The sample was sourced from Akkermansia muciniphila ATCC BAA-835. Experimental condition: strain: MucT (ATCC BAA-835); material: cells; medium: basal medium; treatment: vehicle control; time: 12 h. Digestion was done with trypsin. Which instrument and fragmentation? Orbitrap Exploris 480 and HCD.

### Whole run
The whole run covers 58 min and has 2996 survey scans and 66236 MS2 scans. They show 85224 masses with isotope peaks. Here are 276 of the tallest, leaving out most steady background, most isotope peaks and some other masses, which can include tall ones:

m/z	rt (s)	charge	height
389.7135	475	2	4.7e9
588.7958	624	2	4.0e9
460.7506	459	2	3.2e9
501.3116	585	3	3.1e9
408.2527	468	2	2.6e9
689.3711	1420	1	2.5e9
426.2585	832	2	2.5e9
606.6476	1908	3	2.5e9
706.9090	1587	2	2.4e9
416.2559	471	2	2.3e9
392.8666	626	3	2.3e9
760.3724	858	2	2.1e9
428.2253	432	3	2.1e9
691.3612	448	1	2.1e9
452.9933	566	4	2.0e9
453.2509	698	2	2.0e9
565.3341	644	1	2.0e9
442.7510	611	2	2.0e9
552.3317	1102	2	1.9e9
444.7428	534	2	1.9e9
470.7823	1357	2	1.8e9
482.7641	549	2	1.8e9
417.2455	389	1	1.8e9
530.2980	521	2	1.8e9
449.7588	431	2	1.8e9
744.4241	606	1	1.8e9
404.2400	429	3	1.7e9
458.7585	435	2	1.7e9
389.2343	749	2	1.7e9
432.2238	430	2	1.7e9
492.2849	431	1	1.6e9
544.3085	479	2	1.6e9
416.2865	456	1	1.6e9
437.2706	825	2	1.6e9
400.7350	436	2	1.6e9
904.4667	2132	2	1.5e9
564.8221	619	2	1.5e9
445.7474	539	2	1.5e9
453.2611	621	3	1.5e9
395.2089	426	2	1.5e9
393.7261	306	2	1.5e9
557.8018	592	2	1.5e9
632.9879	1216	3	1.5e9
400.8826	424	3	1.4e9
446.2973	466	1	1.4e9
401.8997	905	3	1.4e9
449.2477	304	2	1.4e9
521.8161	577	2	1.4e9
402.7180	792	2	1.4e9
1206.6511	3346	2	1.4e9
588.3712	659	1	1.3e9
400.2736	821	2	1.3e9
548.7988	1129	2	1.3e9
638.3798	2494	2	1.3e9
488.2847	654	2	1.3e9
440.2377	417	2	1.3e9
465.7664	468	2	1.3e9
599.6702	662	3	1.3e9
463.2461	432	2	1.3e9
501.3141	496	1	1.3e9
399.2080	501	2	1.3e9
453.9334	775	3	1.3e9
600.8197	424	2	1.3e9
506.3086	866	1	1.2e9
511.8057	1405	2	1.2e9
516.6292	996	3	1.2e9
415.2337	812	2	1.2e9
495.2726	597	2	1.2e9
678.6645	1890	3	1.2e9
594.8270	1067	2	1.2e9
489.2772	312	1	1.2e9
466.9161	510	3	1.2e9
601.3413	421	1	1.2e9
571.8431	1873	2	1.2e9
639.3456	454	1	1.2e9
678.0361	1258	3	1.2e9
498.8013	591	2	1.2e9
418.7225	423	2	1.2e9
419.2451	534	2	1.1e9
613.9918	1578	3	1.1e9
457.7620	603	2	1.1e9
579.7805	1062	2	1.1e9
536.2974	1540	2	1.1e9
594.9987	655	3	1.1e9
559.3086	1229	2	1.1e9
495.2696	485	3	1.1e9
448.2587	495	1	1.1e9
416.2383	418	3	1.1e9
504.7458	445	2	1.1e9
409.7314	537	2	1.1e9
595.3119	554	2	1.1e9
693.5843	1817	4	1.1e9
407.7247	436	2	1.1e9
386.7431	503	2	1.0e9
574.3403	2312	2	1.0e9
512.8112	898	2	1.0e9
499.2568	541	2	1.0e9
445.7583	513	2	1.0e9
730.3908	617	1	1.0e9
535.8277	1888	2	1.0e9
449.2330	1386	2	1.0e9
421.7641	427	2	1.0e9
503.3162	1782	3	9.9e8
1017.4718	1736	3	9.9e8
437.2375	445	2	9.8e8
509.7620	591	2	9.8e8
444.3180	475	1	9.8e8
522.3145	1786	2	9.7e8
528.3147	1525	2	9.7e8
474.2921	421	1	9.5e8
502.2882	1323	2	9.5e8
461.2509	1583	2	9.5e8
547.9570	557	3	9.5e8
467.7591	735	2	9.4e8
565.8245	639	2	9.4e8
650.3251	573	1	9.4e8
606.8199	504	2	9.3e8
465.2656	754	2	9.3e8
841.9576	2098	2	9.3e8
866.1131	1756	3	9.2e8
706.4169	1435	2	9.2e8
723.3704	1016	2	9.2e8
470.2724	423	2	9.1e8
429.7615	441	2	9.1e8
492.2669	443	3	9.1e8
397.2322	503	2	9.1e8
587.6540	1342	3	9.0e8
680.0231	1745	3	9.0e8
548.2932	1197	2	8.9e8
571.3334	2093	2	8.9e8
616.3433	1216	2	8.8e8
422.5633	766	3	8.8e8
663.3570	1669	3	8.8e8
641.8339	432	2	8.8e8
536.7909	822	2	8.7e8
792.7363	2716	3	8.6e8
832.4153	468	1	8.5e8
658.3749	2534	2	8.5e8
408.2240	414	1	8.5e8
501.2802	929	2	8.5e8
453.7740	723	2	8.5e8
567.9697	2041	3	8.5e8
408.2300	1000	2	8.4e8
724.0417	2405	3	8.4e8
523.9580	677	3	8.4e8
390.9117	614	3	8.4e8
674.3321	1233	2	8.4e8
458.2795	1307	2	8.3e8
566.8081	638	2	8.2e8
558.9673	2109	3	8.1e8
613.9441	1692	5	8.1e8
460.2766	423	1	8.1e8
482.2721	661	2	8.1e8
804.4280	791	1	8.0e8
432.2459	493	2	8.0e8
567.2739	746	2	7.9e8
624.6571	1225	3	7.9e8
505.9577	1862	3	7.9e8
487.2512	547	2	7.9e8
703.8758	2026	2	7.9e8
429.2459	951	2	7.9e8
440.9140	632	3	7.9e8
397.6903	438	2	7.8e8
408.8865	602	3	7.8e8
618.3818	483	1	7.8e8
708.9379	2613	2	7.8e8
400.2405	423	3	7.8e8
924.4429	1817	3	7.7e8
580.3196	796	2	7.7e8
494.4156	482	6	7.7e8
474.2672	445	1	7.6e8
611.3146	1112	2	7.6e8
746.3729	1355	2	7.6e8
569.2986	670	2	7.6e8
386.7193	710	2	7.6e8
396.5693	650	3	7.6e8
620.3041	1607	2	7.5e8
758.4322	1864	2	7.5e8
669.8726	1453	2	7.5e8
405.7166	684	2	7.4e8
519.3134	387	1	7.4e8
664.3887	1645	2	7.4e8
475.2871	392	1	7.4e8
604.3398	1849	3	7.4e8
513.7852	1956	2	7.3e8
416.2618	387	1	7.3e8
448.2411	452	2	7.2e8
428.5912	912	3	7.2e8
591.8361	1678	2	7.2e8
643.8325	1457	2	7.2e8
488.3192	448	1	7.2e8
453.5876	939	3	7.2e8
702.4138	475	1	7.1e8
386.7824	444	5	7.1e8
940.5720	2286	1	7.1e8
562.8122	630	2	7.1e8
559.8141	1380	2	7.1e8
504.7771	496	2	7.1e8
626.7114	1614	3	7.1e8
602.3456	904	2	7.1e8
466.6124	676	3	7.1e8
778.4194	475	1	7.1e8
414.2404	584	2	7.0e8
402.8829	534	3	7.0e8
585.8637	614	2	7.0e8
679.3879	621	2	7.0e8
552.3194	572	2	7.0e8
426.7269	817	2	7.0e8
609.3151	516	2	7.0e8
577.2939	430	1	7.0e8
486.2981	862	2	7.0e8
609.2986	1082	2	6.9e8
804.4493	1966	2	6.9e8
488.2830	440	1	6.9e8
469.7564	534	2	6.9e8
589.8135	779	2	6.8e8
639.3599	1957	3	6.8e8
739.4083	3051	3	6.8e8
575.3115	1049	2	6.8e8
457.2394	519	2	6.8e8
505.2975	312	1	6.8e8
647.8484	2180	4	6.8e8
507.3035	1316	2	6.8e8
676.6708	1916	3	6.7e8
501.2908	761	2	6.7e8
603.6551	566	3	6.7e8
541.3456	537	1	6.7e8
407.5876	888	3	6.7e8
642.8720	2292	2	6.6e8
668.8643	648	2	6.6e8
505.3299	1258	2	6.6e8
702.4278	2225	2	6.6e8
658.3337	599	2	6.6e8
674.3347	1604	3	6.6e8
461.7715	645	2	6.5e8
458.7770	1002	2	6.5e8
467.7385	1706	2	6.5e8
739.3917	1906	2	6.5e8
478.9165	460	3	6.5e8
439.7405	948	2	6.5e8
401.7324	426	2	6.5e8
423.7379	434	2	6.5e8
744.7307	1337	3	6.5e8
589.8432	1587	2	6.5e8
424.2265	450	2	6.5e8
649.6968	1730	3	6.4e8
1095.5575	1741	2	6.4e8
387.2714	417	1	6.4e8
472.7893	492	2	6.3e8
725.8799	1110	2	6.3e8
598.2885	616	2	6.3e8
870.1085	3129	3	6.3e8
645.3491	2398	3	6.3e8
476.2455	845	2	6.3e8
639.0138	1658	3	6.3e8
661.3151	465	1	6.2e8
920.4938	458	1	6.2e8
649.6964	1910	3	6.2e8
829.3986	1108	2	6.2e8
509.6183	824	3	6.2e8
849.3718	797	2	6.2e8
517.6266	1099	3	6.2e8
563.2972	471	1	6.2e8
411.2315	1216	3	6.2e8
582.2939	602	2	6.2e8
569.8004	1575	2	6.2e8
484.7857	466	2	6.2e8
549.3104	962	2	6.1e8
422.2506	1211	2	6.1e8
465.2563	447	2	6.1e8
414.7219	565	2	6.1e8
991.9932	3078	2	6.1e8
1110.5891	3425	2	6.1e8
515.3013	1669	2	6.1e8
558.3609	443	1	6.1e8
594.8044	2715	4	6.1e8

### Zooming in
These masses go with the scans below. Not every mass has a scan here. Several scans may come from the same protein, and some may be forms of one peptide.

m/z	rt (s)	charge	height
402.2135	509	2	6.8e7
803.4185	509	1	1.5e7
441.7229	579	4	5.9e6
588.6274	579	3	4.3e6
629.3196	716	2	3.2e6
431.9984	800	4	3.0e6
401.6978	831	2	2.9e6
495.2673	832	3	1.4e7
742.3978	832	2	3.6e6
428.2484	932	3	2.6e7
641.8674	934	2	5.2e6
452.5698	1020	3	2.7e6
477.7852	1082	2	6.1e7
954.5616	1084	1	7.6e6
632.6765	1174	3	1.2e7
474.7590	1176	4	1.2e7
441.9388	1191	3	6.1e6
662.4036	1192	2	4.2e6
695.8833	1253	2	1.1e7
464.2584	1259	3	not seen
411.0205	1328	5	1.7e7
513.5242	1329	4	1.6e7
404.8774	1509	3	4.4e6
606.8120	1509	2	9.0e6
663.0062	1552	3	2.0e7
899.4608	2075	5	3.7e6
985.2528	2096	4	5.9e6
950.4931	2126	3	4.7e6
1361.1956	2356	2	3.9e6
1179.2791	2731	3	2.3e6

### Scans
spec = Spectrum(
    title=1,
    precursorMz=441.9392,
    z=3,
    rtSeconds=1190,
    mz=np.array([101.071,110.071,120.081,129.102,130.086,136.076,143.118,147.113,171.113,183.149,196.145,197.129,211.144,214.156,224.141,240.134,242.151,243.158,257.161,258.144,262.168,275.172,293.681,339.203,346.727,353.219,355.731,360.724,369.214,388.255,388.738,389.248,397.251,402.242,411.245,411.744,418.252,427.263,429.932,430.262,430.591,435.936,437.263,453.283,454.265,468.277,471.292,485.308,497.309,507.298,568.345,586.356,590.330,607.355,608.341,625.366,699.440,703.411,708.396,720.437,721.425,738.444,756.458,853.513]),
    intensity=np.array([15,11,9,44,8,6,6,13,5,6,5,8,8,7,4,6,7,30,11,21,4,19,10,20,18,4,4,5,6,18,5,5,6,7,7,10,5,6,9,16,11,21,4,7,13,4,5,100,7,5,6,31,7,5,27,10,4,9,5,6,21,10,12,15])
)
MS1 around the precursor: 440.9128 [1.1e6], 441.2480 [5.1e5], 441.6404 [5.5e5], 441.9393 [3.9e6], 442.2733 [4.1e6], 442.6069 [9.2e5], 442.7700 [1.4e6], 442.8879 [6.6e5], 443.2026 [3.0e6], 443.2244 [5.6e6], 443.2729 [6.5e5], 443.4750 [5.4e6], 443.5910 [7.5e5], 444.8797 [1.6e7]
Sequences that fit:
1) QLKTPGLTPLQK, very strong, 99%
Identified fragments: 101.07 (a1), 129.10 (y1-H2O), 130.09 (y1-NH3), 143.12 (int GL-CO), 147.11 (y1), 171.11 (int GL), 183.15 (int PL-CO), 211.14 (int PL), 214.16 (a2), 224.14 (b2-H2O), 242.15 (b2), 243.16 (y4++), 257.16 (y2-H2O), 258.14 (y2-NH3), 275.17 (y2), 293.68 (y5++), 339.20 (int PLQ), 353.22 (b3-NH3), 360.72 (b7-H2O++), 369.21 (int TPGL), 388.26 (y3), 411.25 (b8-H2O++), 411.74 (b8-NH3++), 418.25 (y8-H2O++), 427.26 (y8++), 435.94 (p-H2O+++), 453.28 (b4-H2O), 454.27 (b4-NH3), 468.28 (y4-NH3), 471.29 (b4), 485.31 (y4), 568.35 (b5), 586.36 (y5), 607.36 (b6-H2O), 608.34 (b6-NH3), 625.37 (b6), 699.44 (y6), 720.44 (b7-H2O), 721.43 (b7-NH3), 738.44 (b7), 756.46 (y7), 853.51 (y8)

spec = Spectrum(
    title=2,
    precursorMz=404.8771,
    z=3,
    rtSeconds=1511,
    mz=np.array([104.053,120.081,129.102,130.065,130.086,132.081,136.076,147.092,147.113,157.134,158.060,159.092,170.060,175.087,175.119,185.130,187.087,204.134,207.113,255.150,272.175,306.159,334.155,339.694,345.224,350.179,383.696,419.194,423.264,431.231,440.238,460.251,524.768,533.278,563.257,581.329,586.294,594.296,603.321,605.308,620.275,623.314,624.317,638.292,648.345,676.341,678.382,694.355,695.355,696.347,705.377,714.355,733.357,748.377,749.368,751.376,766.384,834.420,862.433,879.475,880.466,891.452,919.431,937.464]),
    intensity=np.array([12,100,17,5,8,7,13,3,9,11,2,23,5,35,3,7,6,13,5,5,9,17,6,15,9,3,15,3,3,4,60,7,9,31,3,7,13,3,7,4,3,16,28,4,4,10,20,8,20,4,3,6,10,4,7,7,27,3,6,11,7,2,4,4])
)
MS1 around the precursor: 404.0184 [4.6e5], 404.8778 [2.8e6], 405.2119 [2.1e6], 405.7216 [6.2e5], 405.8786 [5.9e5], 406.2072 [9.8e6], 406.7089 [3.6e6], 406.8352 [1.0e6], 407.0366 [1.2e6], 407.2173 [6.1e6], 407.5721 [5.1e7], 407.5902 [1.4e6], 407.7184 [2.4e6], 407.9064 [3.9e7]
Sequences that fit:
1) FWLYRNEGK, very strong, 99%
Identified fragments: 120.08 (immonium F), 129.10 (y1-H2O), 130.09 (y1-NH3), 136.08 (immonium Y), 147.11 (y1), 159.09 (immonium W), 204.13 (y2), 306.16 (a2), 334.16 (b2), 383.70 (y6++), 431.23 (y7-H2O++), 440.24 (y7++), 524.77 (y8-NH3++), 533.28 (y8++), 563.26 (int YRNE), 586.29 (y5-NH3), 603.32 (y5), 748.38 (y6-H2O), 766.38 (y6), 862.43 (b6-H2O), 879.48 (y7)

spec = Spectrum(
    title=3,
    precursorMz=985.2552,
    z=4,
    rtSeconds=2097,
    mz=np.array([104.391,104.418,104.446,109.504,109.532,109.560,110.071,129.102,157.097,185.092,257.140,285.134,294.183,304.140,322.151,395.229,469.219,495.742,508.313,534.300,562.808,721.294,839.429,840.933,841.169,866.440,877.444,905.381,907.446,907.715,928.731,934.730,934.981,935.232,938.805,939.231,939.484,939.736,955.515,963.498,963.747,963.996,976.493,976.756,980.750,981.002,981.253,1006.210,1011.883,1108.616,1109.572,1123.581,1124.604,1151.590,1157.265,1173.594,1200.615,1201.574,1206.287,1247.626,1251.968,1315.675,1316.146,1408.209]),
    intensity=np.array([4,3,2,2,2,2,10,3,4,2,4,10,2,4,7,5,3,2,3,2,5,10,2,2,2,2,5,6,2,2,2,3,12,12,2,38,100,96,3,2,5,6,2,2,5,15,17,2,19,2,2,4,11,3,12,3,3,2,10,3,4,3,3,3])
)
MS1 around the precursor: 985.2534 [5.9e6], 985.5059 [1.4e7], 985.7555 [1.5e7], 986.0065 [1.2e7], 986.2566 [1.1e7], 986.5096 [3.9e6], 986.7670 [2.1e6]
Sequences that fit:
1) SPHFTGYDLRPELTPTRVNVSSMLDGPGNYKITFK, strong, 90%
Identified fragments: 110.07 (immonium H), 129.10 (y1-H2O), 157.10 (a2), 185.09 (b2), 294.18 (y2), 304.14 (b3-H2O), 322.15 (b3), 395.23 (y3), 469.22 (b4), 508.31 (y4), 534.30 (y9++), 562.81 (y10++), 905.38 (b8), 938.81 (b25+++), 939.23 (y33++++), 939.48 (y33++++ M+1), 939.74 (y33++++ M+2), 963.50 (y34++++), 963.75 (y34++++ M+1), 964.00 (y34++++ M+2), 976.49 (b17-NH3++), 980.75 (p-H2O++++), 981.00 (p-NH3++++), 981.25 (p-NH3++++ M+1), 1011.88 (y27+++), 1123.58 (y30+++), 1124.60 (y10), 1157.27 (y31+++), 1206.29 (y32+++), 1251.97 (y33+++)

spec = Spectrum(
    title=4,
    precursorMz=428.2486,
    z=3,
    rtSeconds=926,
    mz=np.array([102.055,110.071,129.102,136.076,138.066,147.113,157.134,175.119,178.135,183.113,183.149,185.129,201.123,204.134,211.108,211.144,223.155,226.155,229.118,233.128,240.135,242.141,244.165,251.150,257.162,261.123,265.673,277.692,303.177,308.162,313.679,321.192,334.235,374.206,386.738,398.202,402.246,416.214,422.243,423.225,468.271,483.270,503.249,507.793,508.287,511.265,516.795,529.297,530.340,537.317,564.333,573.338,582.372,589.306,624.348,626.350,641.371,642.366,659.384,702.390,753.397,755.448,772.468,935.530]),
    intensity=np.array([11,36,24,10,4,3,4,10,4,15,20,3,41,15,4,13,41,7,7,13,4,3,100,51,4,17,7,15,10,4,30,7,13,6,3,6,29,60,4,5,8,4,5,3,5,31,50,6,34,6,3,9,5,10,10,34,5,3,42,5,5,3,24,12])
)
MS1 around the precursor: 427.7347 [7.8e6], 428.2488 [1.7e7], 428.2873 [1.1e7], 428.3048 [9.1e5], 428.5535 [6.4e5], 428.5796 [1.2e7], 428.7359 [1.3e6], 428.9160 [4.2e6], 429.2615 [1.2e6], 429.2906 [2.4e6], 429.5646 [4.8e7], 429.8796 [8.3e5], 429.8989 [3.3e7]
Sequences that fit:
1) HLPYIEKVQR, very strong, 99%
Identified fragments: 102.06 (immonium E), 110.07 (immonium H), 136.08 (immonium Y), 175.12 (y1), 183.15 (int LP-CO), 211.14 (int LP), 223.16 (a2), 233.13 (int PY-CO), 251.15 (b2), 257.16 (y4-NH3++), 261.12 (int PY), 265.67 (y4++), 303.18 (y2), 321.19 (y5-H2O++), 374.21 (int LPY), 386.74 (y6++), 402.25 (y3), 422.24 (p-H2O+++), 468.27 (y7++), 483.27 (a4), 503.25 (int PYIE), 507.79 (y8-H2O++), 508.29 (y8-NH3++), 511.27 (b4), 516.80 (y8++), 530.34 (y4), 564.33 (y9-H2O++), 573.34 (y9++), 624.35 (b5), 641.37 (y5-H2O), 659.38 (y5), 753.40 (b6), 755.45 (y6-NH3), 772.47 (y6), 935.53 (y7)

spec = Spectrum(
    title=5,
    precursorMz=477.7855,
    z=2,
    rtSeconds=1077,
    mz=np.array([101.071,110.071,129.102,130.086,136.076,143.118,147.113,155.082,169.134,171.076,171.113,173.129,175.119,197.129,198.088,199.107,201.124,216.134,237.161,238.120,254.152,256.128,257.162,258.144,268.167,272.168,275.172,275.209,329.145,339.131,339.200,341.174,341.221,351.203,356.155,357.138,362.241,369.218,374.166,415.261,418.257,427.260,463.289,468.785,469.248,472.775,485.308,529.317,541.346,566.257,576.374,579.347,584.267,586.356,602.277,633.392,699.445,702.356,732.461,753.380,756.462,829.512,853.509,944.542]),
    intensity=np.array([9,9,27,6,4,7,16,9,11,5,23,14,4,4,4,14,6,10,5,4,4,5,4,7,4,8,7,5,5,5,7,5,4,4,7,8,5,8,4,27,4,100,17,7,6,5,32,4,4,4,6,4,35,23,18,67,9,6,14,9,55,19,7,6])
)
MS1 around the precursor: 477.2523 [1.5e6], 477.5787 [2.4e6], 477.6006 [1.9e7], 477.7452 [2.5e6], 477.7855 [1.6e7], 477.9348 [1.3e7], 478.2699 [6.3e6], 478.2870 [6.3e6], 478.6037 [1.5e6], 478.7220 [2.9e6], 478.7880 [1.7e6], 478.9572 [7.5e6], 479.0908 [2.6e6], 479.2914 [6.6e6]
Relative to scan 1, this peptide measures about 369.24 Da lighter. The peaks in common include scan 1's y1, y2, y4, y5, y6, y7, y8 and y8++. Moved by the same mass: that scan's b5 to 199.11 (b2 here), b6 to 256.13 (b3 here).
Sequences that fit:
1) TPGLTPLQK, very strong, 99%
Identified fragments: 101.07 (immonium Q), 129.10 (y1-H2O), 130.09 (y1-NH3), 147.11 (y1), 155.08 (int PG), 171.11 (a2), 199.11 (b2), 238.12 (b3-H2O), 256.13 (b3), 257.16 (y2-H2O), 258.14 (y2-NH3), 268.17 (int PGL), 275.17 (y2), 339.20 (int PLQ), 341.22 (y6-H2O++), 351.20 (b4-H2O), 418.26 (y8-H2O++), 427.26 (y8++), 468.79 (p-H2O++), 485.31 (y4), 579.35 (int PGLTPL), 586.36 (y5), 699.45 (y6), 756.46 (y7), 853.51 (y8)
Probable second peptide in the scan: QSSALDPVGITSKK, charge 3, m/z 477.60; its peaks: 275.21 (y2), 362.24 (y3), 374.17 (b4), 463.29 (y4), 576.37 (y5), 602.28 (b6), 633.39 (y6), 732.46 (y7), 829.51 (y8), 944.54 (y9)

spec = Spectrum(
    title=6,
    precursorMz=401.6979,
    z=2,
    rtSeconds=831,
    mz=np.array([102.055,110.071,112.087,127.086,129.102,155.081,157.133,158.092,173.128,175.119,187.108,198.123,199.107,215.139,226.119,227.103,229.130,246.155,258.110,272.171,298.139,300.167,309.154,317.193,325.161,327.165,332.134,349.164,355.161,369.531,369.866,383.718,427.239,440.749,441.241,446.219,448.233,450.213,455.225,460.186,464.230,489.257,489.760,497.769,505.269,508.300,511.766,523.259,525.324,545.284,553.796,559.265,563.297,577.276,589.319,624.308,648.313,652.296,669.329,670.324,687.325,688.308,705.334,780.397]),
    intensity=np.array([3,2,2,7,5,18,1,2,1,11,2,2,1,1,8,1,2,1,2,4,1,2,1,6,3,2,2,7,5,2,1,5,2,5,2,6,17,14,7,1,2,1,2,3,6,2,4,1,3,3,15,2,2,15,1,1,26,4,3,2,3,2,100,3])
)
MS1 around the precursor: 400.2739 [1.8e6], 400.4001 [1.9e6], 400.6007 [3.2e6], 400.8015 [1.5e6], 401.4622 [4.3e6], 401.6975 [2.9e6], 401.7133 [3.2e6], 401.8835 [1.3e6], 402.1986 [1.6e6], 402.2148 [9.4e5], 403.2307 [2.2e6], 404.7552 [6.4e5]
Sequences that fit:
1) (pyro)-QQVM(ox)AAR, strong, 90%
Identified fragments: 112.09 (immonium R-NH3), 158.09 (y1-NH3), 175.12 (y1), 229.13 (y2-NH3), 246.16 (y2), 300.17 (y3-NH3), 317.19 (y3), 446.22 (y4-H2O), 464.23 (y4), 563.30 (y5)

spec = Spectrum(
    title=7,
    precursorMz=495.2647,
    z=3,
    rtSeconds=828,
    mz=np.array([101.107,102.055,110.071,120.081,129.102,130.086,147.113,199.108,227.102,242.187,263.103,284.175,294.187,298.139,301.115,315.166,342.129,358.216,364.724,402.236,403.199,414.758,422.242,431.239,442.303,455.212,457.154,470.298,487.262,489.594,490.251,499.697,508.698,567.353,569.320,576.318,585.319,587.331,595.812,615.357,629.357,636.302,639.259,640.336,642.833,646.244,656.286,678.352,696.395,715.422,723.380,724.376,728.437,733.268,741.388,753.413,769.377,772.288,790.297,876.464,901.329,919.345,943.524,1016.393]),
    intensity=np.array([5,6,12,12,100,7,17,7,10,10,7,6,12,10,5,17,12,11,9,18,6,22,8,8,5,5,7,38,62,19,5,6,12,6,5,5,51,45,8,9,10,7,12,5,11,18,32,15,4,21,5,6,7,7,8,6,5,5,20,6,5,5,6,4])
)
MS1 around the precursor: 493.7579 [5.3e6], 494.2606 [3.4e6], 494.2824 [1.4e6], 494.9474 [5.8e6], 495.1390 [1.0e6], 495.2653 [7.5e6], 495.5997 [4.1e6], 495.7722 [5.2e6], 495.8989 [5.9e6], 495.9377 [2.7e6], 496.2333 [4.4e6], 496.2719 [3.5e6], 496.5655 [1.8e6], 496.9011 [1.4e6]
Sequences that fit:
1) KADPEDIKGVHFK, strong, 90%
Identified fragments: 101.11 (a1), 102.06 (immonium E), 110.07 (immonium H), 120.08 (immonium F), 129.10 (y1-H2O), 130.09 (y1-NH3), 147.11 (y1), 199.11 (int PE-CO), 227.10 (int PE), 242.19 (int IK), 298.14 (b3-NH3), 315.17 (b3), 342.13 (int DPE), 358.22 (y6++), 414.76 (y7++), 431.24 (y3), 455.21 (int PEDI), 457.15 (int DPED), 489.59 (p-NH3+++), 576.32 (y10-H2O++), 585.32 (y10++), 587.33 (y5), 595.81 (b11++), 639.26 (b6-NH3), 642.83 (y11++), 656.29 (b6), 678.35 (y12++), 715.42 (y6), 769.38 (b7), 943.52 (y8)

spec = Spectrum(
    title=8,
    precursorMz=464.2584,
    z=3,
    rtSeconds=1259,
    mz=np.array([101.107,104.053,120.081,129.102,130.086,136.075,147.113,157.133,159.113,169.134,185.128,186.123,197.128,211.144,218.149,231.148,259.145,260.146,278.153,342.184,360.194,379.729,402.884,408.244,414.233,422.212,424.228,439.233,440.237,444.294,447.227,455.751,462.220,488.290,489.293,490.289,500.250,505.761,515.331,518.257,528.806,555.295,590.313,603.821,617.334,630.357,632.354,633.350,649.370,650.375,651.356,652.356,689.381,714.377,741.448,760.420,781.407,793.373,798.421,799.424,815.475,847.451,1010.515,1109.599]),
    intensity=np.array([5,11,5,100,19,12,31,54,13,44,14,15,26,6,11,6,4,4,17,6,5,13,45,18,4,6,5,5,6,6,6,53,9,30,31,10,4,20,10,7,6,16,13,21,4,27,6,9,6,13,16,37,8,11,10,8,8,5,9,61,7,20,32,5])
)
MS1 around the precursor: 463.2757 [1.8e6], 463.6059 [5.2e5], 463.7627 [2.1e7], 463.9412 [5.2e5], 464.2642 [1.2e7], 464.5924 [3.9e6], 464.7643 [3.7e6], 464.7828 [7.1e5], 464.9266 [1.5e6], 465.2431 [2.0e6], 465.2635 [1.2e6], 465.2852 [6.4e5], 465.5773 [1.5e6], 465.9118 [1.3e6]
Sequences that fit:
1) ALPVYSAVKDEAK, very strong, 99%
Identified fragments: 101.11 (immonium K), 129.10 (y1-H2O), 130.09 (y1-NH3), 136.08 (immonium Y), 147.11 (y1), 157.13 (a2), 185.13 (b2), 218.15 (y2), 360.19 (int PVY), 402.88 (y11+++), 414.23 (int AVKD), 424.23 (y8++), 447.23 (int PVYS), 462.22 (y4), 505.76 (y9++), 518.26 (int PVYSA), 555.30 (y10++), 590.31 (y5), 603.82 (y11++), 651.36 (y12-H2O++), 689.38 (y6), 760.42 (y7), 847.45 (y8), 1010.52 (y9)

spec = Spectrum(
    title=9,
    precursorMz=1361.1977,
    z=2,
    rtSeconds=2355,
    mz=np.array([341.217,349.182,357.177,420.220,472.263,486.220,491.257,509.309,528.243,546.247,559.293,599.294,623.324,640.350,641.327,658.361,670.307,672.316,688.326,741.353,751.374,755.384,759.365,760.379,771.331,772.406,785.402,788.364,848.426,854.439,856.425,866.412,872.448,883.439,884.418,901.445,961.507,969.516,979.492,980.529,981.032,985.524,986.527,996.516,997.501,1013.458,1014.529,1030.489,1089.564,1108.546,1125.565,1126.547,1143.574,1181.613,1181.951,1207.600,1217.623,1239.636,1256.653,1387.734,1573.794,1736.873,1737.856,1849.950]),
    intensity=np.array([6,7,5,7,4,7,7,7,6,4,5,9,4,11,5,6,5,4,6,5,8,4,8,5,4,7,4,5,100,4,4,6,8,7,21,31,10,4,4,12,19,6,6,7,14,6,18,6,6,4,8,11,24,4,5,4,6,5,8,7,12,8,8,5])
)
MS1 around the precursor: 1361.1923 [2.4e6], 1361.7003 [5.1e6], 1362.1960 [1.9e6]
Sequences that fit:
1) AAASSGTAAALLYGEGLQQLPPYAASSR, very strong, 99%
Identified fragments: 349.18 (y3), 357.18 (int GEGL), 420.22 (y4), 491.26 (y5), 528.24 (b7-H2O), 546.25 (b7), 670.31 (b9-H2O), 688.33 (b9), 741.35 (b10-H2O), 751.37 (y7), 759.37 (b10), 848.43 (y8), 854.44 (b11-H2O), 872.45 (b11), 961.51 (y9), 985.52 (b12), 986.53 (b12 M+1), 1089.56 (y10), 1217.62 (y11), 1387.73 (y13), 1573.79 (y15), 1736.87 (y16), 1849.95 (y17)

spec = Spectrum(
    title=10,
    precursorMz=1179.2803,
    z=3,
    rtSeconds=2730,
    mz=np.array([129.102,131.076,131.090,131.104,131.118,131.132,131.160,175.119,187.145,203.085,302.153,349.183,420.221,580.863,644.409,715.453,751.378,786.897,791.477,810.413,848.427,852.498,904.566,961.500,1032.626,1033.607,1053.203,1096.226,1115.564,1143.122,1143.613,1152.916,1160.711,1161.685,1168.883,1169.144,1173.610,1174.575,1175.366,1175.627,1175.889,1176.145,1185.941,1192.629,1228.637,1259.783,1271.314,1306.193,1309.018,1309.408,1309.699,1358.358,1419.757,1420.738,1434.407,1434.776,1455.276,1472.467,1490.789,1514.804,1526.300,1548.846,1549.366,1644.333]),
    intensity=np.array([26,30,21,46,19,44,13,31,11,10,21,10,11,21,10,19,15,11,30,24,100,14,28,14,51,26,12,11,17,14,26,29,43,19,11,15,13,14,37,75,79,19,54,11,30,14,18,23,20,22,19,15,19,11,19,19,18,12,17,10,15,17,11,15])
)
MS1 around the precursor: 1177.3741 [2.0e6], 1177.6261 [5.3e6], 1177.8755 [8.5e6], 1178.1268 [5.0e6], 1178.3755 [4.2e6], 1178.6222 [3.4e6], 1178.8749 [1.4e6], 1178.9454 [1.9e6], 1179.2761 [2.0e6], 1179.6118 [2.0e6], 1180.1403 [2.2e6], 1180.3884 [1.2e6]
Sequences that fit:
1) ANALWEKAAASSGTAAALLYGEGLQQLPPYAASSR isolated at M+2, weak, 45%
2) AN(deam)ALWEKAAASSGTAAALLYGEGLQQLPPYAASSR isolated at M+1, very weak, 10%
3) something else, weak, 45%
Deamidation and a 13C precursor both add about 1 Da.
Identified fragments for the leading candidate: 175.12 (y1), 349.18 (y3), 420.22 (y4), 751.38 (y7), 848.43 (y8)

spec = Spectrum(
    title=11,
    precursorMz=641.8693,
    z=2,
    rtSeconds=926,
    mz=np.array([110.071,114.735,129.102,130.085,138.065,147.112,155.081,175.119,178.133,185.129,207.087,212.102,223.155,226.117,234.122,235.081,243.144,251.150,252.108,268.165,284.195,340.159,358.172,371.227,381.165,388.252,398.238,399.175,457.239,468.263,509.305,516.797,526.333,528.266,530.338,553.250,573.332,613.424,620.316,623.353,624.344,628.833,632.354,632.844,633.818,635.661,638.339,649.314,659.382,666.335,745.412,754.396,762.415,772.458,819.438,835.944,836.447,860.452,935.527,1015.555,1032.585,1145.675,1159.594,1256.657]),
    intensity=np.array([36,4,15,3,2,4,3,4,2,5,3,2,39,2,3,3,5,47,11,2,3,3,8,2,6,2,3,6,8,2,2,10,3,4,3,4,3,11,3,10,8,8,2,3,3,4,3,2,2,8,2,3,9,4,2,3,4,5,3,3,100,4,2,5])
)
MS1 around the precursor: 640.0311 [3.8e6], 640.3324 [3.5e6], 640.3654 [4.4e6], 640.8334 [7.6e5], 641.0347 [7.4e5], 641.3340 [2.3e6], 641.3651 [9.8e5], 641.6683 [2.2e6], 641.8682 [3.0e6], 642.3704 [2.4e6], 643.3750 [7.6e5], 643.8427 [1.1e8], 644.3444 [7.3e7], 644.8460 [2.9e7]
Same neutral mass as scan 4, at another charge and at about the same time. Recurring here: that scan's y1, y4, y5, y6, y7, y7++, y8++ and y9++.
Sequences that fit:
1) HLPYIEKVQR, very strong, 99%
Identified fragments: 110.07 (immonium H), 175.12 (y1), 223.16 (a2), 251.15 (b2), 371.23 (int IEK), 468.26 (y7++), 516.80 (y8++), 530.34 (y4), 573.33 (y9++), 624.34 (b5), 659.38 (y5), 772.46 (y6), 935.53 (y7), 1015.56 (y8-NH3), 1032.59 (y8), 1145.68 (y9)
Probable second peptide in the scan: HNFPGLPNGKDNKDQLK, charge 3, m/z 641.33; its peaks: 147.11 (y1), 252.11 (b2), 388.25 (y3), 399.18 (b3), 553.25 (b5), 666.34 (b6), 1256.66 (y11)

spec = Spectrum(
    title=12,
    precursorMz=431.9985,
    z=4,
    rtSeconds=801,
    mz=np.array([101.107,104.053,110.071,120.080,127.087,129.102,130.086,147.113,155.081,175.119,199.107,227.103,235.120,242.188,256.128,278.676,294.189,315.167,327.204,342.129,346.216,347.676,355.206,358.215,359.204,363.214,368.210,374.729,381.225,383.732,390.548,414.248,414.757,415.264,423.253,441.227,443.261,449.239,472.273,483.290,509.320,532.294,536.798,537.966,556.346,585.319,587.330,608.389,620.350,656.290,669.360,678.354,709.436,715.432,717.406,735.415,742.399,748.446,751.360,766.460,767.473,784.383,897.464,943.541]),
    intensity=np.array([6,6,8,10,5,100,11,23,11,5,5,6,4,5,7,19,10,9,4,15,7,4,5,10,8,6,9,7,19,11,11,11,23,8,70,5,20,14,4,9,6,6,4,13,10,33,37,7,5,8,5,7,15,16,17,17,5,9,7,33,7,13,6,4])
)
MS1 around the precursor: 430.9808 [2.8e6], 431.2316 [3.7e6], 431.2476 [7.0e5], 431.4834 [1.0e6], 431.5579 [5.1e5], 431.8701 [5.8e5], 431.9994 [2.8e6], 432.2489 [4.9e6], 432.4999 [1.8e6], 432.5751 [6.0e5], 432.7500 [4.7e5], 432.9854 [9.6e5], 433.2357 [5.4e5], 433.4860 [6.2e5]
Relative to scan 7, this peptide measures about 241.19 Da heavier. The peaks in common include that scan's y1, y5, y6, y6++, y7++, y8, y10++ and y12++. Moved by the same mass: that scan's b3 to 556.35 (b5 here), b6 to 897.46 (b8 here).
Sequences that fit:
1) IKKADPEDIKGVHFK, very strong, 99%
Identified fragments: 101.11 (immonium K), 110.07 (immonium H), 120.08 (immonium F), 129.10 (y1-H2O), 130.09 (y1-NH3), 147.11 (y1), 242.19 (b2), 278.68 (b5++), 315.17 (int KAD), 327.20 (b6++), 342.13 (int DPE), 358.22 (y6++), 390.55 (y10+++), 414.76 (y7++), 441.23 (int GVHF), 443.26 (int KKAD), 449.24 (b8++), 472.27 (y8++), 536.80 (y9++), 537.97 (y14+++), 556.35 (b5), 585.32 (y10++), 587.33 (y5), 678.35 (y12++), 715.43 (y6), 742.40 (y13++), 897.46 (b8), 943.54 (y8)

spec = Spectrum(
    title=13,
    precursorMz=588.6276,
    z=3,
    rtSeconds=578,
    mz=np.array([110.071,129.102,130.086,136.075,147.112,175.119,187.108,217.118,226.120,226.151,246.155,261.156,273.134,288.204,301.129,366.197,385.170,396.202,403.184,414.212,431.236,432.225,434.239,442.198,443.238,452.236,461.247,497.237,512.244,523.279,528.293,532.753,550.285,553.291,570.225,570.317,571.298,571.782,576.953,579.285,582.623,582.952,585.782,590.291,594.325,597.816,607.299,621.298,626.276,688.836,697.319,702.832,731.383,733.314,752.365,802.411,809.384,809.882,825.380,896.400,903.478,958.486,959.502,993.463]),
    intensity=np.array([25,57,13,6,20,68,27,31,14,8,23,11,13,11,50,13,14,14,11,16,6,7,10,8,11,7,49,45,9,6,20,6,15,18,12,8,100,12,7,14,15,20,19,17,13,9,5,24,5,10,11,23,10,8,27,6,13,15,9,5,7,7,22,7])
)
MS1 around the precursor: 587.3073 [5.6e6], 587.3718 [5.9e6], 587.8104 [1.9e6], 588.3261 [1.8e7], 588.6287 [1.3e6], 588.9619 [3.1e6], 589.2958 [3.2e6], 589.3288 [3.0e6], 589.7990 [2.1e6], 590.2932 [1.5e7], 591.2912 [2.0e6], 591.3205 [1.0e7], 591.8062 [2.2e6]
Sequences that fit:
1) DGGPKDYKTAHAYVNK, very strong, 99%
Identified fragments: 110.07 (immonium H), 129.10 (y1-H2O), 130.09 (y1-NH3), 136.08 (immonium Y), 147.11 (y1), 261.16 (y2), 366.20 (y6++), 443.24 (y8-H2O++), 452.24 (y8++), 523.28 (y4), 550.29 (y15+++), 582.62 (p-H2O+++), 582.95 (p-NH3+++), 585.78 (b11++), 594.33 (y5), 597.82 (y10++), 621.30 (b12++), 702.83 (b13++), 731.38 (y6), 733.31 (b7), 752.37 (b14++), 802.41 (y7), 809.38 (b15++), 809.88 (b15++ M+1), 903.48 (y8)

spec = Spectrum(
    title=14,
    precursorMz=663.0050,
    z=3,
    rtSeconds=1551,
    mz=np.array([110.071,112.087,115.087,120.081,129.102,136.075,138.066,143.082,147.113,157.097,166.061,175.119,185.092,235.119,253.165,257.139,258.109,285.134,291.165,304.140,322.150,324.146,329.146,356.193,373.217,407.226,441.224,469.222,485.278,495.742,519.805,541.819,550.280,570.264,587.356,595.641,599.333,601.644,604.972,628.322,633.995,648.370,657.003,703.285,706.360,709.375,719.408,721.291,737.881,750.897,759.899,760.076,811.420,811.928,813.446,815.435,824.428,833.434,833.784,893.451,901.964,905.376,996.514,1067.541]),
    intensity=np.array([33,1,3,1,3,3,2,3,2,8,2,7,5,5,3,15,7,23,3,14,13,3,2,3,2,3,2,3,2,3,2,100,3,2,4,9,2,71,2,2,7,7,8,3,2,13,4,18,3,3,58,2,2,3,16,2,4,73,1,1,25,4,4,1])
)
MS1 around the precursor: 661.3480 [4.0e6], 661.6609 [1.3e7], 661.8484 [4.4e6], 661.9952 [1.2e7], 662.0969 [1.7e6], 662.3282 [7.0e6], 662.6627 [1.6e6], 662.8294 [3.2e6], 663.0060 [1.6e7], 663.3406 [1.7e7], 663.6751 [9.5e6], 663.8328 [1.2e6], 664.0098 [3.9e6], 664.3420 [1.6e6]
Compared with scan 3, this peptide measures about 1951.00 Da lighter. Recurring here: scan 3's b2, b3, b4 and b8. Shifted by that mass, divided by the ion's charge: scan 3's y33+++ to 601.64 (y15+++ here).
Sequences that fit:
1) SPHFTGYDLRPELTPTR, very strong, 99%
Identified fragments: 110.07 (immonium H), 112.09 (immonium R-NH3), 120.08 (immonium F), 136.08 (immonium Y), 157.10 (a2), 175.12 (y1), 185.09 (b2), 235.12 (int PH), 257.14 (int HF-CO), 285.13 (int HF), 304.14 (b3-H2O), 322.15 (b3), 356.19 (y3-NH3), 373.22 (y3), 407.23 (y7++), 441.22 (a4), 469.22 (b4), 485.28 (y8++), 541.82 (y9++), 570.26 (b5), 587.36 (y5), 599.33 (y10++), 601.64 (y15+++), 634.00 (y16+++), 657.00 (p-H2O+++), 709.38 (y12++), 750.90 (y13-H2O++), 759.90 (y13++), 813.45 (y7), 824.43 (y14-H2O++), 833.43 (y14++), 893.45 (y15-NH3++), 901.96 (y15++), 905.38 (b8)

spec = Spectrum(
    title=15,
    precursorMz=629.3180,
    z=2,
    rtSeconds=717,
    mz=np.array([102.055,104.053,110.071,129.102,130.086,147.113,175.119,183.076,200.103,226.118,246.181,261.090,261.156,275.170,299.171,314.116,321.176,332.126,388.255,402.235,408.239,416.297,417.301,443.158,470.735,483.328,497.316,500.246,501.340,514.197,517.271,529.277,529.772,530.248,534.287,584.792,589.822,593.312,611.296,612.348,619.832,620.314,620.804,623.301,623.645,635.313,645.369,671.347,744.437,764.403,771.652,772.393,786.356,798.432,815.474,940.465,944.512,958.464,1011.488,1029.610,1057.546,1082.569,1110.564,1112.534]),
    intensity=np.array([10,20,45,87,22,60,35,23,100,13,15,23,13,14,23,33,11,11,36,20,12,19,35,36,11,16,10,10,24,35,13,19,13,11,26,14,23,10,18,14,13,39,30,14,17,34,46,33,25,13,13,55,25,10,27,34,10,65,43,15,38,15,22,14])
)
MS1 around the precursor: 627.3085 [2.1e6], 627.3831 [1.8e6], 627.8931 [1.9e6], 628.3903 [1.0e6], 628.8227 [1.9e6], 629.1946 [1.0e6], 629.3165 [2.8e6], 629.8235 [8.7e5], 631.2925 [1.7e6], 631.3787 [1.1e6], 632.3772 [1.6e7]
Sequences that fit:
1) (pyro)-QAMEAVKQQNK, very strong, 99%
Identified fragments: 102.06 (immonium E), 104.05 (immonium M), 129.10 (y1-H2O), 130.09 (y1-NH3), 147.11 (y1), 183.08 (b2), 261.16 (y2), 314.12 (b3), 332.13 (int AME), 408.24 (y7++), 443.16 (b4), 500.25 (y4-NH3), 514.20 (b5), 517.27 (y4), 529.28 (y9-H2O++), 529.77 (y9-NH3++), 620.31 (p-H2O++), 620.80 (p-NH3++), 645.37 (y5), 744.44 (y6), 815.47 (y7), 944.51 (y8), 1057.55 (y9-H2O)
Probable second peptide in the scan: AQVWTHGGVSSK, charge 2, m/z 628.82; its peaks: 200.10 (b2), 299.17 (b3), 321.18 (y3), 534.29 (y6), 671.35 (y7), 772.39 (y8)

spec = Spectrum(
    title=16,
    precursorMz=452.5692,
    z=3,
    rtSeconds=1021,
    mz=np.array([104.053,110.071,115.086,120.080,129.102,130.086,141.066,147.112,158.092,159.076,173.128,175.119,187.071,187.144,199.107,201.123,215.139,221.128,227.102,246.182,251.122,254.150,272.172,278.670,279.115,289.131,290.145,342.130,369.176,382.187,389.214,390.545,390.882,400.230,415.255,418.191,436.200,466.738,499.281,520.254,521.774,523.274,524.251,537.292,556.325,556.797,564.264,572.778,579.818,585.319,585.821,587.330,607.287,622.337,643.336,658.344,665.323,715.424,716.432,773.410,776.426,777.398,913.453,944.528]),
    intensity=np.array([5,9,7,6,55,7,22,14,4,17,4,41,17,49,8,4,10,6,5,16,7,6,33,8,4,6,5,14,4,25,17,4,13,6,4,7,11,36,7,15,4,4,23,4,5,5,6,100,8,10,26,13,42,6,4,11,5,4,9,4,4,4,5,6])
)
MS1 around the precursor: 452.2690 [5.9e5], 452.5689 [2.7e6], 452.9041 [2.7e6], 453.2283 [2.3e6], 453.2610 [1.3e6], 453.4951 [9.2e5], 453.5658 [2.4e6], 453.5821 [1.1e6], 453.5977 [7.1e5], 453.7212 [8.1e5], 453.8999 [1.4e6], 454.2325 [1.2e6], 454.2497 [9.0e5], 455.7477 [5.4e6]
Compared with scan 7, the neutral mass is about 128.09 Da lighter. Shared peaks include scan 7's y1, y5, y6 and y10++.
Sequences that fit:
1) ADPEDIKGVHFK, strong, 90%
Identified fragments: 110.07 (immonium H), 120.08 (immonium F), 129.10 (y1-H2O), 130.09 (y1-NH3), 147.11 (y1), 159.08 (a2), 187.07 (b2), 390.55 (y10+++), 585.32 (y10++), 587.33 (y5), 715.42 (y6)

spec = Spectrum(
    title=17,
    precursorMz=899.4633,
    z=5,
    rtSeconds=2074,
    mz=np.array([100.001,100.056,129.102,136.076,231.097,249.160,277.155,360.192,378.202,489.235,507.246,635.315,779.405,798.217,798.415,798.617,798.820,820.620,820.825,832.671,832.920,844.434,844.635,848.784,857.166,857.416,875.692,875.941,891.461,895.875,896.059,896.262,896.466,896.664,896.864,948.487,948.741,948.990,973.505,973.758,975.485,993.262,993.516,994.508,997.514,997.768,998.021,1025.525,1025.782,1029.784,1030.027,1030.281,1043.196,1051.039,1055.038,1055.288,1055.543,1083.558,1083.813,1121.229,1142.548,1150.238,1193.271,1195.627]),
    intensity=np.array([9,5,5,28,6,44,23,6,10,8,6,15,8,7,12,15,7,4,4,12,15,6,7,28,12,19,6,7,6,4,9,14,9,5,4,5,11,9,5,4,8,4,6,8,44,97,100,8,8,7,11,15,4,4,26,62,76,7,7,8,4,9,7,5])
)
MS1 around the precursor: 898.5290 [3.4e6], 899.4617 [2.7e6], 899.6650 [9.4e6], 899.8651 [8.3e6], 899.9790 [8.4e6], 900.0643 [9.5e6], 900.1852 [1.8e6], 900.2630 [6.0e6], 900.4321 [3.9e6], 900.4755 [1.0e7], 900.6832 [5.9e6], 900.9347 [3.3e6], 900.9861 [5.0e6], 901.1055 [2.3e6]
Sequences that fit:
1) YLTEPVTLKSPHFTGYDLRPELTPTRVNVSSMLDGPGNYK, weak, 60%
2) something else, weak, 40%
Identified fragments: 129.10 (y1-H2O), 136.08 (immonium Y), 249.16 (a2), 277.16 (b2), 360.19 (b3-H2O), 378.20 (b3), 489.24 (b4-H2O), 507.25 (b4), 635.32 (y6), 848.78 (y23+++), 896.06 (p-NH3^5), 896.26 (p-NH3^5 M+1), 896.47 (p-NH3^5 M+2), 896.66 (p-NH3^5 M+3), 975.49 (b17++), 1043.20 (y28+++), 1121.23 (y30+++), 1150.24 (y31+++)

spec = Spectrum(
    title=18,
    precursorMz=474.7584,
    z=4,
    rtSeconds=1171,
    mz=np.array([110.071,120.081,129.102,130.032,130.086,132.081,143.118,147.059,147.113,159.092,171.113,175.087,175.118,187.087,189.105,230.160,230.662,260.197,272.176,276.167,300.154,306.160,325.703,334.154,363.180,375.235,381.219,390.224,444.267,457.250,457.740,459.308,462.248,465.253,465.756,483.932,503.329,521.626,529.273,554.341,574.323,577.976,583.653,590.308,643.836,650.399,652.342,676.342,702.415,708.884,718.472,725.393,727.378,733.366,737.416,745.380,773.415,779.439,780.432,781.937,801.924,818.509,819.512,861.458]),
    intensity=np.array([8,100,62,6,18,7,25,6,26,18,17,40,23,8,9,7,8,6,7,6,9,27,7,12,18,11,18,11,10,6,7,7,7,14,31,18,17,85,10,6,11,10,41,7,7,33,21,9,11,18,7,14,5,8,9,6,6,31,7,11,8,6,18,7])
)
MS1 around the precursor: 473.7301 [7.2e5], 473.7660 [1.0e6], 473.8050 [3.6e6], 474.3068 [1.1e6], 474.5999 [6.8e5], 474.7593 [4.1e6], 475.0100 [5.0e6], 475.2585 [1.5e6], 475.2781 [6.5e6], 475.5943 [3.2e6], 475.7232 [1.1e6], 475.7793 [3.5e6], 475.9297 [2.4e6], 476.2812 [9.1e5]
Compared with scan 2, this peptide measures about 683.40 Da heavier. The peaks in common include scan 2's b2 and y1. Shifted by that mass, divided by the ion's charge: scan 2's y6++ to 725.39 (y12++ here), y7++ to 781.94 (y13++ here).
Sequences that fit:
1) FWLYRNEGKKDQALK, very strong, 99%
Identified fragments: 120.08 (immonium F), 129.10 (y1-H2O), 130.09 (y1-NH3), 147.11 (y1), 159.09 (immonium W), 260.20 (y2), 306.16 (a2), 334.15 (b2), 444.27 (y8++), 483.93 (y12+++), 521.63 (y13+++), 574.32 (y5), 583.65 (y14+++), 702.42 (y6), 725.39 (y12++), 781.94 (y13++)
Probable second peptide in the scan: GLEFKVTR, charge 2, m/z 475.28; its peaks: 171.11 (b2), 175.12 (y1), 276.17 (y2), 300.15 (b3), 375.24 (y3), 503.33 (y4), 650.40 (y5), 779.44 (y6)

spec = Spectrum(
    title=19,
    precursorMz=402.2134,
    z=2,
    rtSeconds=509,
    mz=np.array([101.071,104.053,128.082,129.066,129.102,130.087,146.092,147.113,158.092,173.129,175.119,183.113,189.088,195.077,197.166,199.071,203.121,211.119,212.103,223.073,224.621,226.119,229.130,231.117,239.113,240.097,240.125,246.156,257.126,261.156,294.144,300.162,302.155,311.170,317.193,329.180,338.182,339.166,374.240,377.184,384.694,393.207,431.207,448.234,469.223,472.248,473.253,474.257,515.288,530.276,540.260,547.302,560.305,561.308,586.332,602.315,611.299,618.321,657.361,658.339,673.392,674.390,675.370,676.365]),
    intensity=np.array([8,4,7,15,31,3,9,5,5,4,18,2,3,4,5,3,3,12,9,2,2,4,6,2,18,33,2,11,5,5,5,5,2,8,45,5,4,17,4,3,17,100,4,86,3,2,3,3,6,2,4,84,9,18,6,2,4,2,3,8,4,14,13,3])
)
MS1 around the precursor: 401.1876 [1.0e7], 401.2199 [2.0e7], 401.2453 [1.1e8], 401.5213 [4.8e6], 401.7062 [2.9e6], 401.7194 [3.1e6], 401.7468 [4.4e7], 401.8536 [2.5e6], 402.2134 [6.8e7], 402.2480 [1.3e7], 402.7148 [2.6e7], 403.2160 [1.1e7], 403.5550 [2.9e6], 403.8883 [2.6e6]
Against scan 6, the neutral mass is about 1.03 Da heavier. Recurring here: scan 6's y1, y2 and y3.
Sequences that fit:
1) QQVMAAR, very strong, 99%
Identified fragments: 101.07 (a1), 104.05 (immonium M), 158.09 (y1-NH3), 175.12 (y1), 203.12 (int VM-CO), 224.62 (y4++), 229.13 (a2), 231.12 (int VM), 239.11 (b2-H2O), 240.10 (b2-NH3), 246.16 (y2), 257.13 (b2), 302.16 (int VMA), 317.19 (y3), 338.18 (y6++), 339.17 (b3-NH3), 393.21 (p-H2O++), 431.21 (y4-NH3), 448.23 (y4), 469.22 (b4-H2O), 530.28 (y5-NH3), 540.26 (b5-H2O), 547.30 (y5), 611.30 (b6-H2O), 658.34 (y6-NH3)

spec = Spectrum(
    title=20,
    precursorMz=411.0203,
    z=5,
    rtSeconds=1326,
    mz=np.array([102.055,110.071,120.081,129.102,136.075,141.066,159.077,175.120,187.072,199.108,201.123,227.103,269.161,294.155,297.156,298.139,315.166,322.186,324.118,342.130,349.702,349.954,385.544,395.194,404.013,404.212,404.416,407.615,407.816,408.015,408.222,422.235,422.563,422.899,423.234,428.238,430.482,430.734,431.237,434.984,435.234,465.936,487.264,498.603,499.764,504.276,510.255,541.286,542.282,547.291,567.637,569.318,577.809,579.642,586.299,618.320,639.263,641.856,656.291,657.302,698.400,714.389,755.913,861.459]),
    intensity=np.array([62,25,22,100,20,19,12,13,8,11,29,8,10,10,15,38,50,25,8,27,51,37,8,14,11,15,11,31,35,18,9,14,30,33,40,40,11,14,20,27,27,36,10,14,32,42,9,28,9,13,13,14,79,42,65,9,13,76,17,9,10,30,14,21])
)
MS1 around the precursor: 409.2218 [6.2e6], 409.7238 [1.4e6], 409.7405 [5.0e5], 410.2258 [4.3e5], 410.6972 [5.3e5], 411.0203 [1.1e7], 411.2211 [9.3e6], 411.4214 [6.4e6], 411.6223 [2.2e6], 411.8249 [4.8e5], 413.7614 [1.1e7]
Relative to scan 7, this peptide measures about 567.29 Da heavier. Recurring here: scan 7's b3 and b6. Moved by the same mass, divided by the ion's charge: that scan's y1 to 714.39 (y5 here), y6++ to 641.86 (y10++ here), y7++ to 698.40 (y11++ here).
Sequences that fit:
1) KADPEDIKGVHFKYTFR, very strong, 99%
Identified fragments: 102.06 (immonium E), 110.07 (immonium H), 120.08 (immonium F), 136.08 (immonium Y), 159.08 (int AD-CO), 175.12 (y1), 187.07 (int AD), 199.11 (int PE-CO), 227.10 (int PE), 294.16 (int GVH), 297.16 (b3-H2O), 298.14 (b3-NH3), 315.17 (b3), 322.19 (y2), 324.12 (int DPE-H2O), 342.13 (int DPE), 385.54 (y9+++), 395.19 (b4-NH3), 407.62 (p-NH3^5), 407.82 (p-NH3^5 M+1), 408.02 (p-NH3^5 M+2), 422.24 (y6-H2O++), 423.23 (y3), 428.24 (y10+++), 431.24 (y6++), 465.94 (y11+++), 499.76 (y7++), 504.28 (y12+++), 547.29 (y13+++), 577.81 (y9++), 579.64 (y14+++), 586.30 (y4), 639.26 (b6-NH3), 641.86 (y10++), 656.29 (b6), 698.40 (y11++), 714.39 (y5), 755.91 (y12++), 861.46 (y6)

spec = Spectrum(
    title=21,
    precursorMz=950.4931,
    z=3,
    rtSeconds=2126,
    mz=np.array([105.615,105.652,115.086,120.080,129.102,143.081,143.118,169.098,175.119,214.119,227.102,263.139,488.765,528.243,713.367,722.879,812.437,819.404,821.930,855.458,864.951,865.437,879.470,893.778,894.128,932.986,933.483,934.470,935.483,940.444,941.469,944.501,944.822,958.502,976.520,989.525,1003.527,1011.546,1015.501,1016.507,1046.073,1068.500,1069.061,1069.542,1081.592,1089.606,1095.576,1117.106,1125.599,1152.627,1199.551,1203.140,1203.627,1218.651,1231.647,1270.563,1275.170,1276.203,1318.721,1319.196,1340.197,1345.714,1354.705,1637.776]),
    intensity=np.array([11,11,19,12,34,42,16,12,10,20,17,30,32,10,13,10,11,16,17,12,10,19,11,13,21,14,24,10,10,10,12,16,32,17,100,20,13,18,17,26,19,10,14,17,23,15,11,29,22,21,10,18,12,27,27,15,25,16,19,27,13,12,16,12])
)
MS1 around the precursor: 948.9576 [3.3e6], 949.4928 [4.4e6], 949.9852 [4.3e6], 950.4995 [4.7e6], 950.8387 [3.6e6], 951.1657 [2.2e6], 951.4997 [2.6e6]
Relative to scan 9, the neutral mass is about 128.08 Da heavier. Shifted by that mass: that scan's y7 to 879.47 (y8 here), y8 to 976.52 (y9 here), y9 to 1089.61 (y10 here), y11 to 1345.71 (y12 here).
Sequences that fit:
1) AAASSGTAAALLYGEGLQQLPPYAASSRK, strong, 90%
Identified fragments: 115.09 (a2), 129.10 (y1-H2O), 143.08 (b2), 214.12 (b3), 488.77 (y9++), 528.24 (b7-H2O), 879.47 (y8), 932.99 (y17++), 933.48 (y17++ M+1), 944.50 (p-H2O+++), 944.82 (p-NH3+++), 958.50 (y9-H2O), 976.52 (y9), 989.53 (y18++), 1046.07 (y19++), 1081.59 (y20++), 1089.61 (y10), 1117.11 (y21++), 1152.63 (y22++), 1203.14 (y23++), 1231.65 (y24++), 1275.17 (y25++), 1345.71 (y12)

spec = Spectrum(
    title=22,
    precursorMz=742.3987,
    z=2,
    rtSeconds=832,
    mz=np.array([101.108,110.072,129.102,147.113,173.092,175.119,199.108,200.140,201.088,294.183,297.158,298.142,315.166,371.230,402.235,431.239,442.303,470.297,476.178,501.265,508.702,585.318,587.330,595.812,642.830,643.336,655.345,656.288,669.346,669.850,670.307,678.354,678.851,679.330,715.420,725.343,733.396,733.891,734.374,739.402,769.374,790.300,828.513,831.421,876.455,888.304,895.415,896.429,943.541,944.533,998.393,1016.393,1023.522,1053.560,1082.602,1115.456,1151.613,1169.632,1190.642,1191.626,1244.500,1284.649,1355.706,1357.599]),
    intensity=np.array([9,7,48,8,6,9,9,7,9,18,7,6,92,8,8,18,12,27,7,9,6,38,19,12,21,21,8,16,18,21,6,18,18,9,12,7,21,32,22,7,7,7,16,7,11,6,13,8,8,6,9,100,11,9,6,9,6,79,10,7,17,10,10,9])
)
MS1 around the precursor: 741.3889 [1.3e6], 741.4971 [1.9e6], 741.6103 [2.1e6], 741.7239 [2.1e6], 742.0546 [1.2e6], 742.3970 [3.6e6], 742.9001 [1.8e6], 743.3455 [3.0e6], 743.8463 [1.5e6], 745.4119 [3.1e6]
The same neutral mass as scan 7, in a different charge state and at about the same time. Recurring here: that scan's y1, y3, y5, y6, y8, y10++, y11++ and y12++.
Sequences that fit:
1) KADPEDIKGVHFK, very strong, 99%
Identified fragments: 101.11 (a1), 110.07 (immonium H), 129.10 (y1-H2O), 147.11 (y1), 200.14 (b2), 294.18 (y2), 297.16 (b3-H2O), 298.14 (b3-NH3), 315.17 (b3), 431.24 (y3), 585.32 (y10++), 587.33 (y5), 595.81 (b11++), 642.83 (y11++), 643.34 (y11++ M+1), 656.29 (b6), 669.35 (b12++), 669.85 (y12-NH3++), 678.35 (y12++), 678.85 (y12++ M+1), 715.42 (y6), 733.40 (p-H2O++), 733.89 (p-NH3++), 769.37 (b7), 828.51 (y7), 943.54 (y8), 1053.56 (b10), 1151.61 (y10-H2O), 1169.63 (y10), 1284.65 (y11), 1355.71 (y12)

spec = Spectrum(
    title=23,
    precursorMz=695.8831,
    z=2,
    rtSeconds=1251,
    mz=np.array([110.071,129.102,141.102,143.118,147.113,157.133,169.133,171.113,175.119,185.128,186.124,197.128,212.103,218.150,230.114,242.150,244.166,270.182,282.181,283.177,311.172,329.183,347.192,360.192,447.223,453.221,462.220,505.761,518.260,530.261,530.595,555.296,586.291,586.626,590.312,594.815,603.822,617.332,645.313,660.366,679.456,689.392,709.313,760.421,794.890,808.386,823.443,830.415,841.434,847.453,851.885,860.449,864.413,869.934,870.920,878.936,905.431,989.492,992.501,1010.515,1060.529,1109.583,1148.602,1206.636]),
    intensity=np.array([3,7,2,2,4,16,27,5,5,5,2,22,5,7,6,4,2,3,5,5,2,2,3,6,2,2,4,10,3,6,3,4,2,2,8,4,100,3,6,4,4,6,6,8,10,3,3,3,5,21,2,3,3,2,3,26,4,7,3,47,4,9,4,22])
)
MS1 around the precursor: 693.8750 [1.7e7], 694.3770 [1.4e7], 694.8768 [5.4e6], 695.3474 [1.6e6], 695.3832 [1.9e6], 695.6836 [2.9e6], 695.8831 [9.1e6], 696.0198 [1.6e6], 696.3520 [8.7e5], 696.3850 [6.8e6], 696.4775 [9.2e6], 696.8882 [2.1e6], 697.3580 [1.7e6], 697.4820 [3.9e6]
Same neutral mass as scan 8, in a different charge state and at about the same time. Recurring here: that scan's y4, y5, y7, y8, y9, y9++, y10++ and y11++.
Sequences that fit:
1) ALPVYSAVKDEAK, very strong, 99%
Identified fragments: 129.10 (y1-H2O), 143.12 (int AV-CO), 147.11 (y1), 157.13 (a2), 169.13 (int PV-CO), 171.11 (int AV), 185.13 (b2), 197.13 (int PV), 218.15 (y2), 282.18 (b3), 329.18 (y3-H2O), 347.19 (y3), 360.19 (int PVY), 447.22 (int PVYS), 462.22 (y4), 505.76 (y9++), 518.26 (int PVYSA), 555.30 (y10++), 590.31 (y5), 594.82 (y11-H2O++), 603.82 (y11++), 617.33 (int PVYSAV), 660.37 (y12++), 760.42 (y7), 847.45 (y8), 992.50 (y9-H2O), 1010.52 (y9), 1109.58 (y10), 1206.64 (y11)

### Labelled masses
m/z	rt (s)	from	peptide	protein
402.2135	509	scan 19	QQVMAAR	Glycosyl hydrolase family 98 putative carbohydrate-binding module domain-containing protein (B2UL84)
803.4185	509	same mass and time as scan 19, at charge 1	QQVMAAR	Glycosyl hydrolase family 98 putative carbohydrate-binding module domain-containing protein (B2UL84)
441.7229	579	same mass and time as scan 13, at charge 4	DGGPKDYKTAHAYVNK	Glycosyl hydrolase family 98 putative carbohydrate-binding module domain-containing protein (B2UL84)
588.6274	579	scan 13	DGGPKDYKTAHAYVNK	Glycosyl hydrolase family 98 putative carbohydrate-binding module domain-containing protein (B2UL84)
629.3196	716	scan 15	(pyro)-QAMEAVKQQNK	Glycosyl hydrolase family 98 putative carbohydrate-binding module domain-containing protein (B2UL84)
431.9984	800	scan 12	IKKADPEDIKGVHFK	Glycosyl hydrolase family 98 putative carbohydrate-binding module domain-containing protein (B2UL84)
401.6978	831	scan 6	(pyro)-QQVM(ox)AAR	Glycosyl hydrolase family 98 putative carbohydrate-binding module domain-containing protein (B2UL84)
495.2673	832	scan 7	KADPEDIKGVHFK	Glycosyl hydrolase family 98 putative carbohydrate-binding module domain-containing protein (B2UL84)
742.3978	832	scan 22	KADPEDIKGVHFK	Glycosyl hydrolase family 98 putative carbohydrate-binding module domain-containing protein (B2UL84)
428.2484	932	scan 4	HLPYIEKVQR	Glycosyl hydrolase family 98 putative carbohydrate-binding module domain-containing protein (B2UL84)
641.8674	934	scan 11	HLPYIEKVQR	Glycosyl hydrolase family 98 putative carbohydrate-binding module domain-containing protein (B2UL84)
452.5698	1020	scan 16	ADPEDIKGVHFK	Glycosyl hydrolase family 98 putative carbohydrate-binding module domain-containing protein (B2UL84)
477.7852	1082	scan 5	TPGLTPLQK	Glycosyl hydrolase family 98 putative carbohydrate-binding module domain-containing protein (B2UL84)
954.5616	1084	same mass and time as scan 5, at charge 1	TPGLTPLQK	Glycosyl hydrolase family 98 putative carbohydrate-binding module domain-containing protein (B2UL84)
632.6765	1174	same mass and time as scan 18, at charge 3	FWLYRNEGKKDQALK	Glycosyl hydrolase family 98 putative carbohydrate-binding module domain-containing protein (B2UL84)
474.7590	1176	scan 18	FWLYRNEGKKDQALK	Glycosyl hydrolase family 98 putative carbohydrate-binding module domain-containing protein (B2UL84)
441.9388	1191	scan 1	QLKTPGLTPLQK	Glycosyl hydrolase family 98 putative carbohydrate-binding module domain-containing protein (B2UL84)
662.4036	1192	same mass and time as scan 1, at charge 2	QLKTPGLTPLQK	Glycosyl hydrolase family 98 putative carbohydrate-binding module domain-containing protein (B2UL84)
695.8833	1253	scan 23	ALPVYSAVKDEAK	Glycosyl hydrolase family 98 putative carbohydrate-binding module domain-containing protein (B2UL84)
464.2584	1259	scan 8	ALPVYSAVKDEAK	Glycosyl hydrolase family 98 putative carbohydrate-binding module domain-containing protein (B2UL84)
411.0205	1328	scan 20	KADPEDIKGVHFKYTFR	Glycosyl hydrolase family 98 putative carbohydrate-binding module domain-containing protein (B2UL84)
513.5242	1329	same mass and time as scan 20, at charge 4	KADPEDIKGVHFKYTFR	Glycosyl hydrolase family 98 putative carbohydrate-binding module domain-containing protein (B2UL84)
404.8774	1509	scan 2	FWLYRNEGK	Glycosyl hydrolase family 98 putative carbohydrate-binding module domain-containing protein (B2UL84)
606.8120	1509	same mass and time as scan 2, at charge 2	FWLYRNEGK	Glycosyl hydrolase family 98 putative carbohydrate-binding module domain-containing protein (B2UL84)
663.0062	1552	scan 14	SPHFTGYDLRPELTPTR	Glycosyl hydrolase family 98 putative carbohydrate-binding module domain-containing protein (B2UL84)
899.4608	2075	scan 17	YLTEPVTLKSPHFTGYDLRPELTPTRVNVSSMLDGPGNYK (uncertain)	Glycosyl hydrolase family 98 putative carbohydrate-binding module domain-containing protein (B2UL84), if the peptide is right
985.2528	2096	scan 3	SPHFTGYDLRPELTPTRVNVSSMLDGPGNYKITFK	Glycosyl hydrolase family 98 putative carbohydrate-binding module domain-containing protein (B2UL84)
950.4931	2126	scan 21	AAASSGTAAALLYGEGLQQLPPYAASSRK	Glycosyl hydrolase family 98 putative carbohydrate-binding module domain-containing protein (B2UL84)
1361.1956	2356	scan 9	AAASSGTAAALLYGEGLQQLPPYAASSR	Glycosyl hydrolase family 98 putative carbohydrate-binding module domain-containing protein (B2UL84)
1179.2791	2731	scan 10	ANALWEKAAASSGTAAALLYGEGLQQLPPYAASSR isolated at M+2 (only a guess)	Glycosyl hydrolase family 98 putative carbohydrate-binding module domain-containing protein (B2UL84), if the peptide is right

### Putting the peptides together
- Scans 1, 2, 3, 4, 5, 6, 7, 8, 9, 11, 12, 13, 14, 15, 16, 18, 19, 20, 21, 22 and 23: 17 peptides of Glycosyl hydrolase family 98 putative carbohydrate-binding module domain-containing protein (Amuc_0026, B2UL84). These scans cover residues 25-37, 132-142, 150-178, 184-212, 220-269 and 302-336 of its 405 residues. Scans 10 and 17 may belong here too.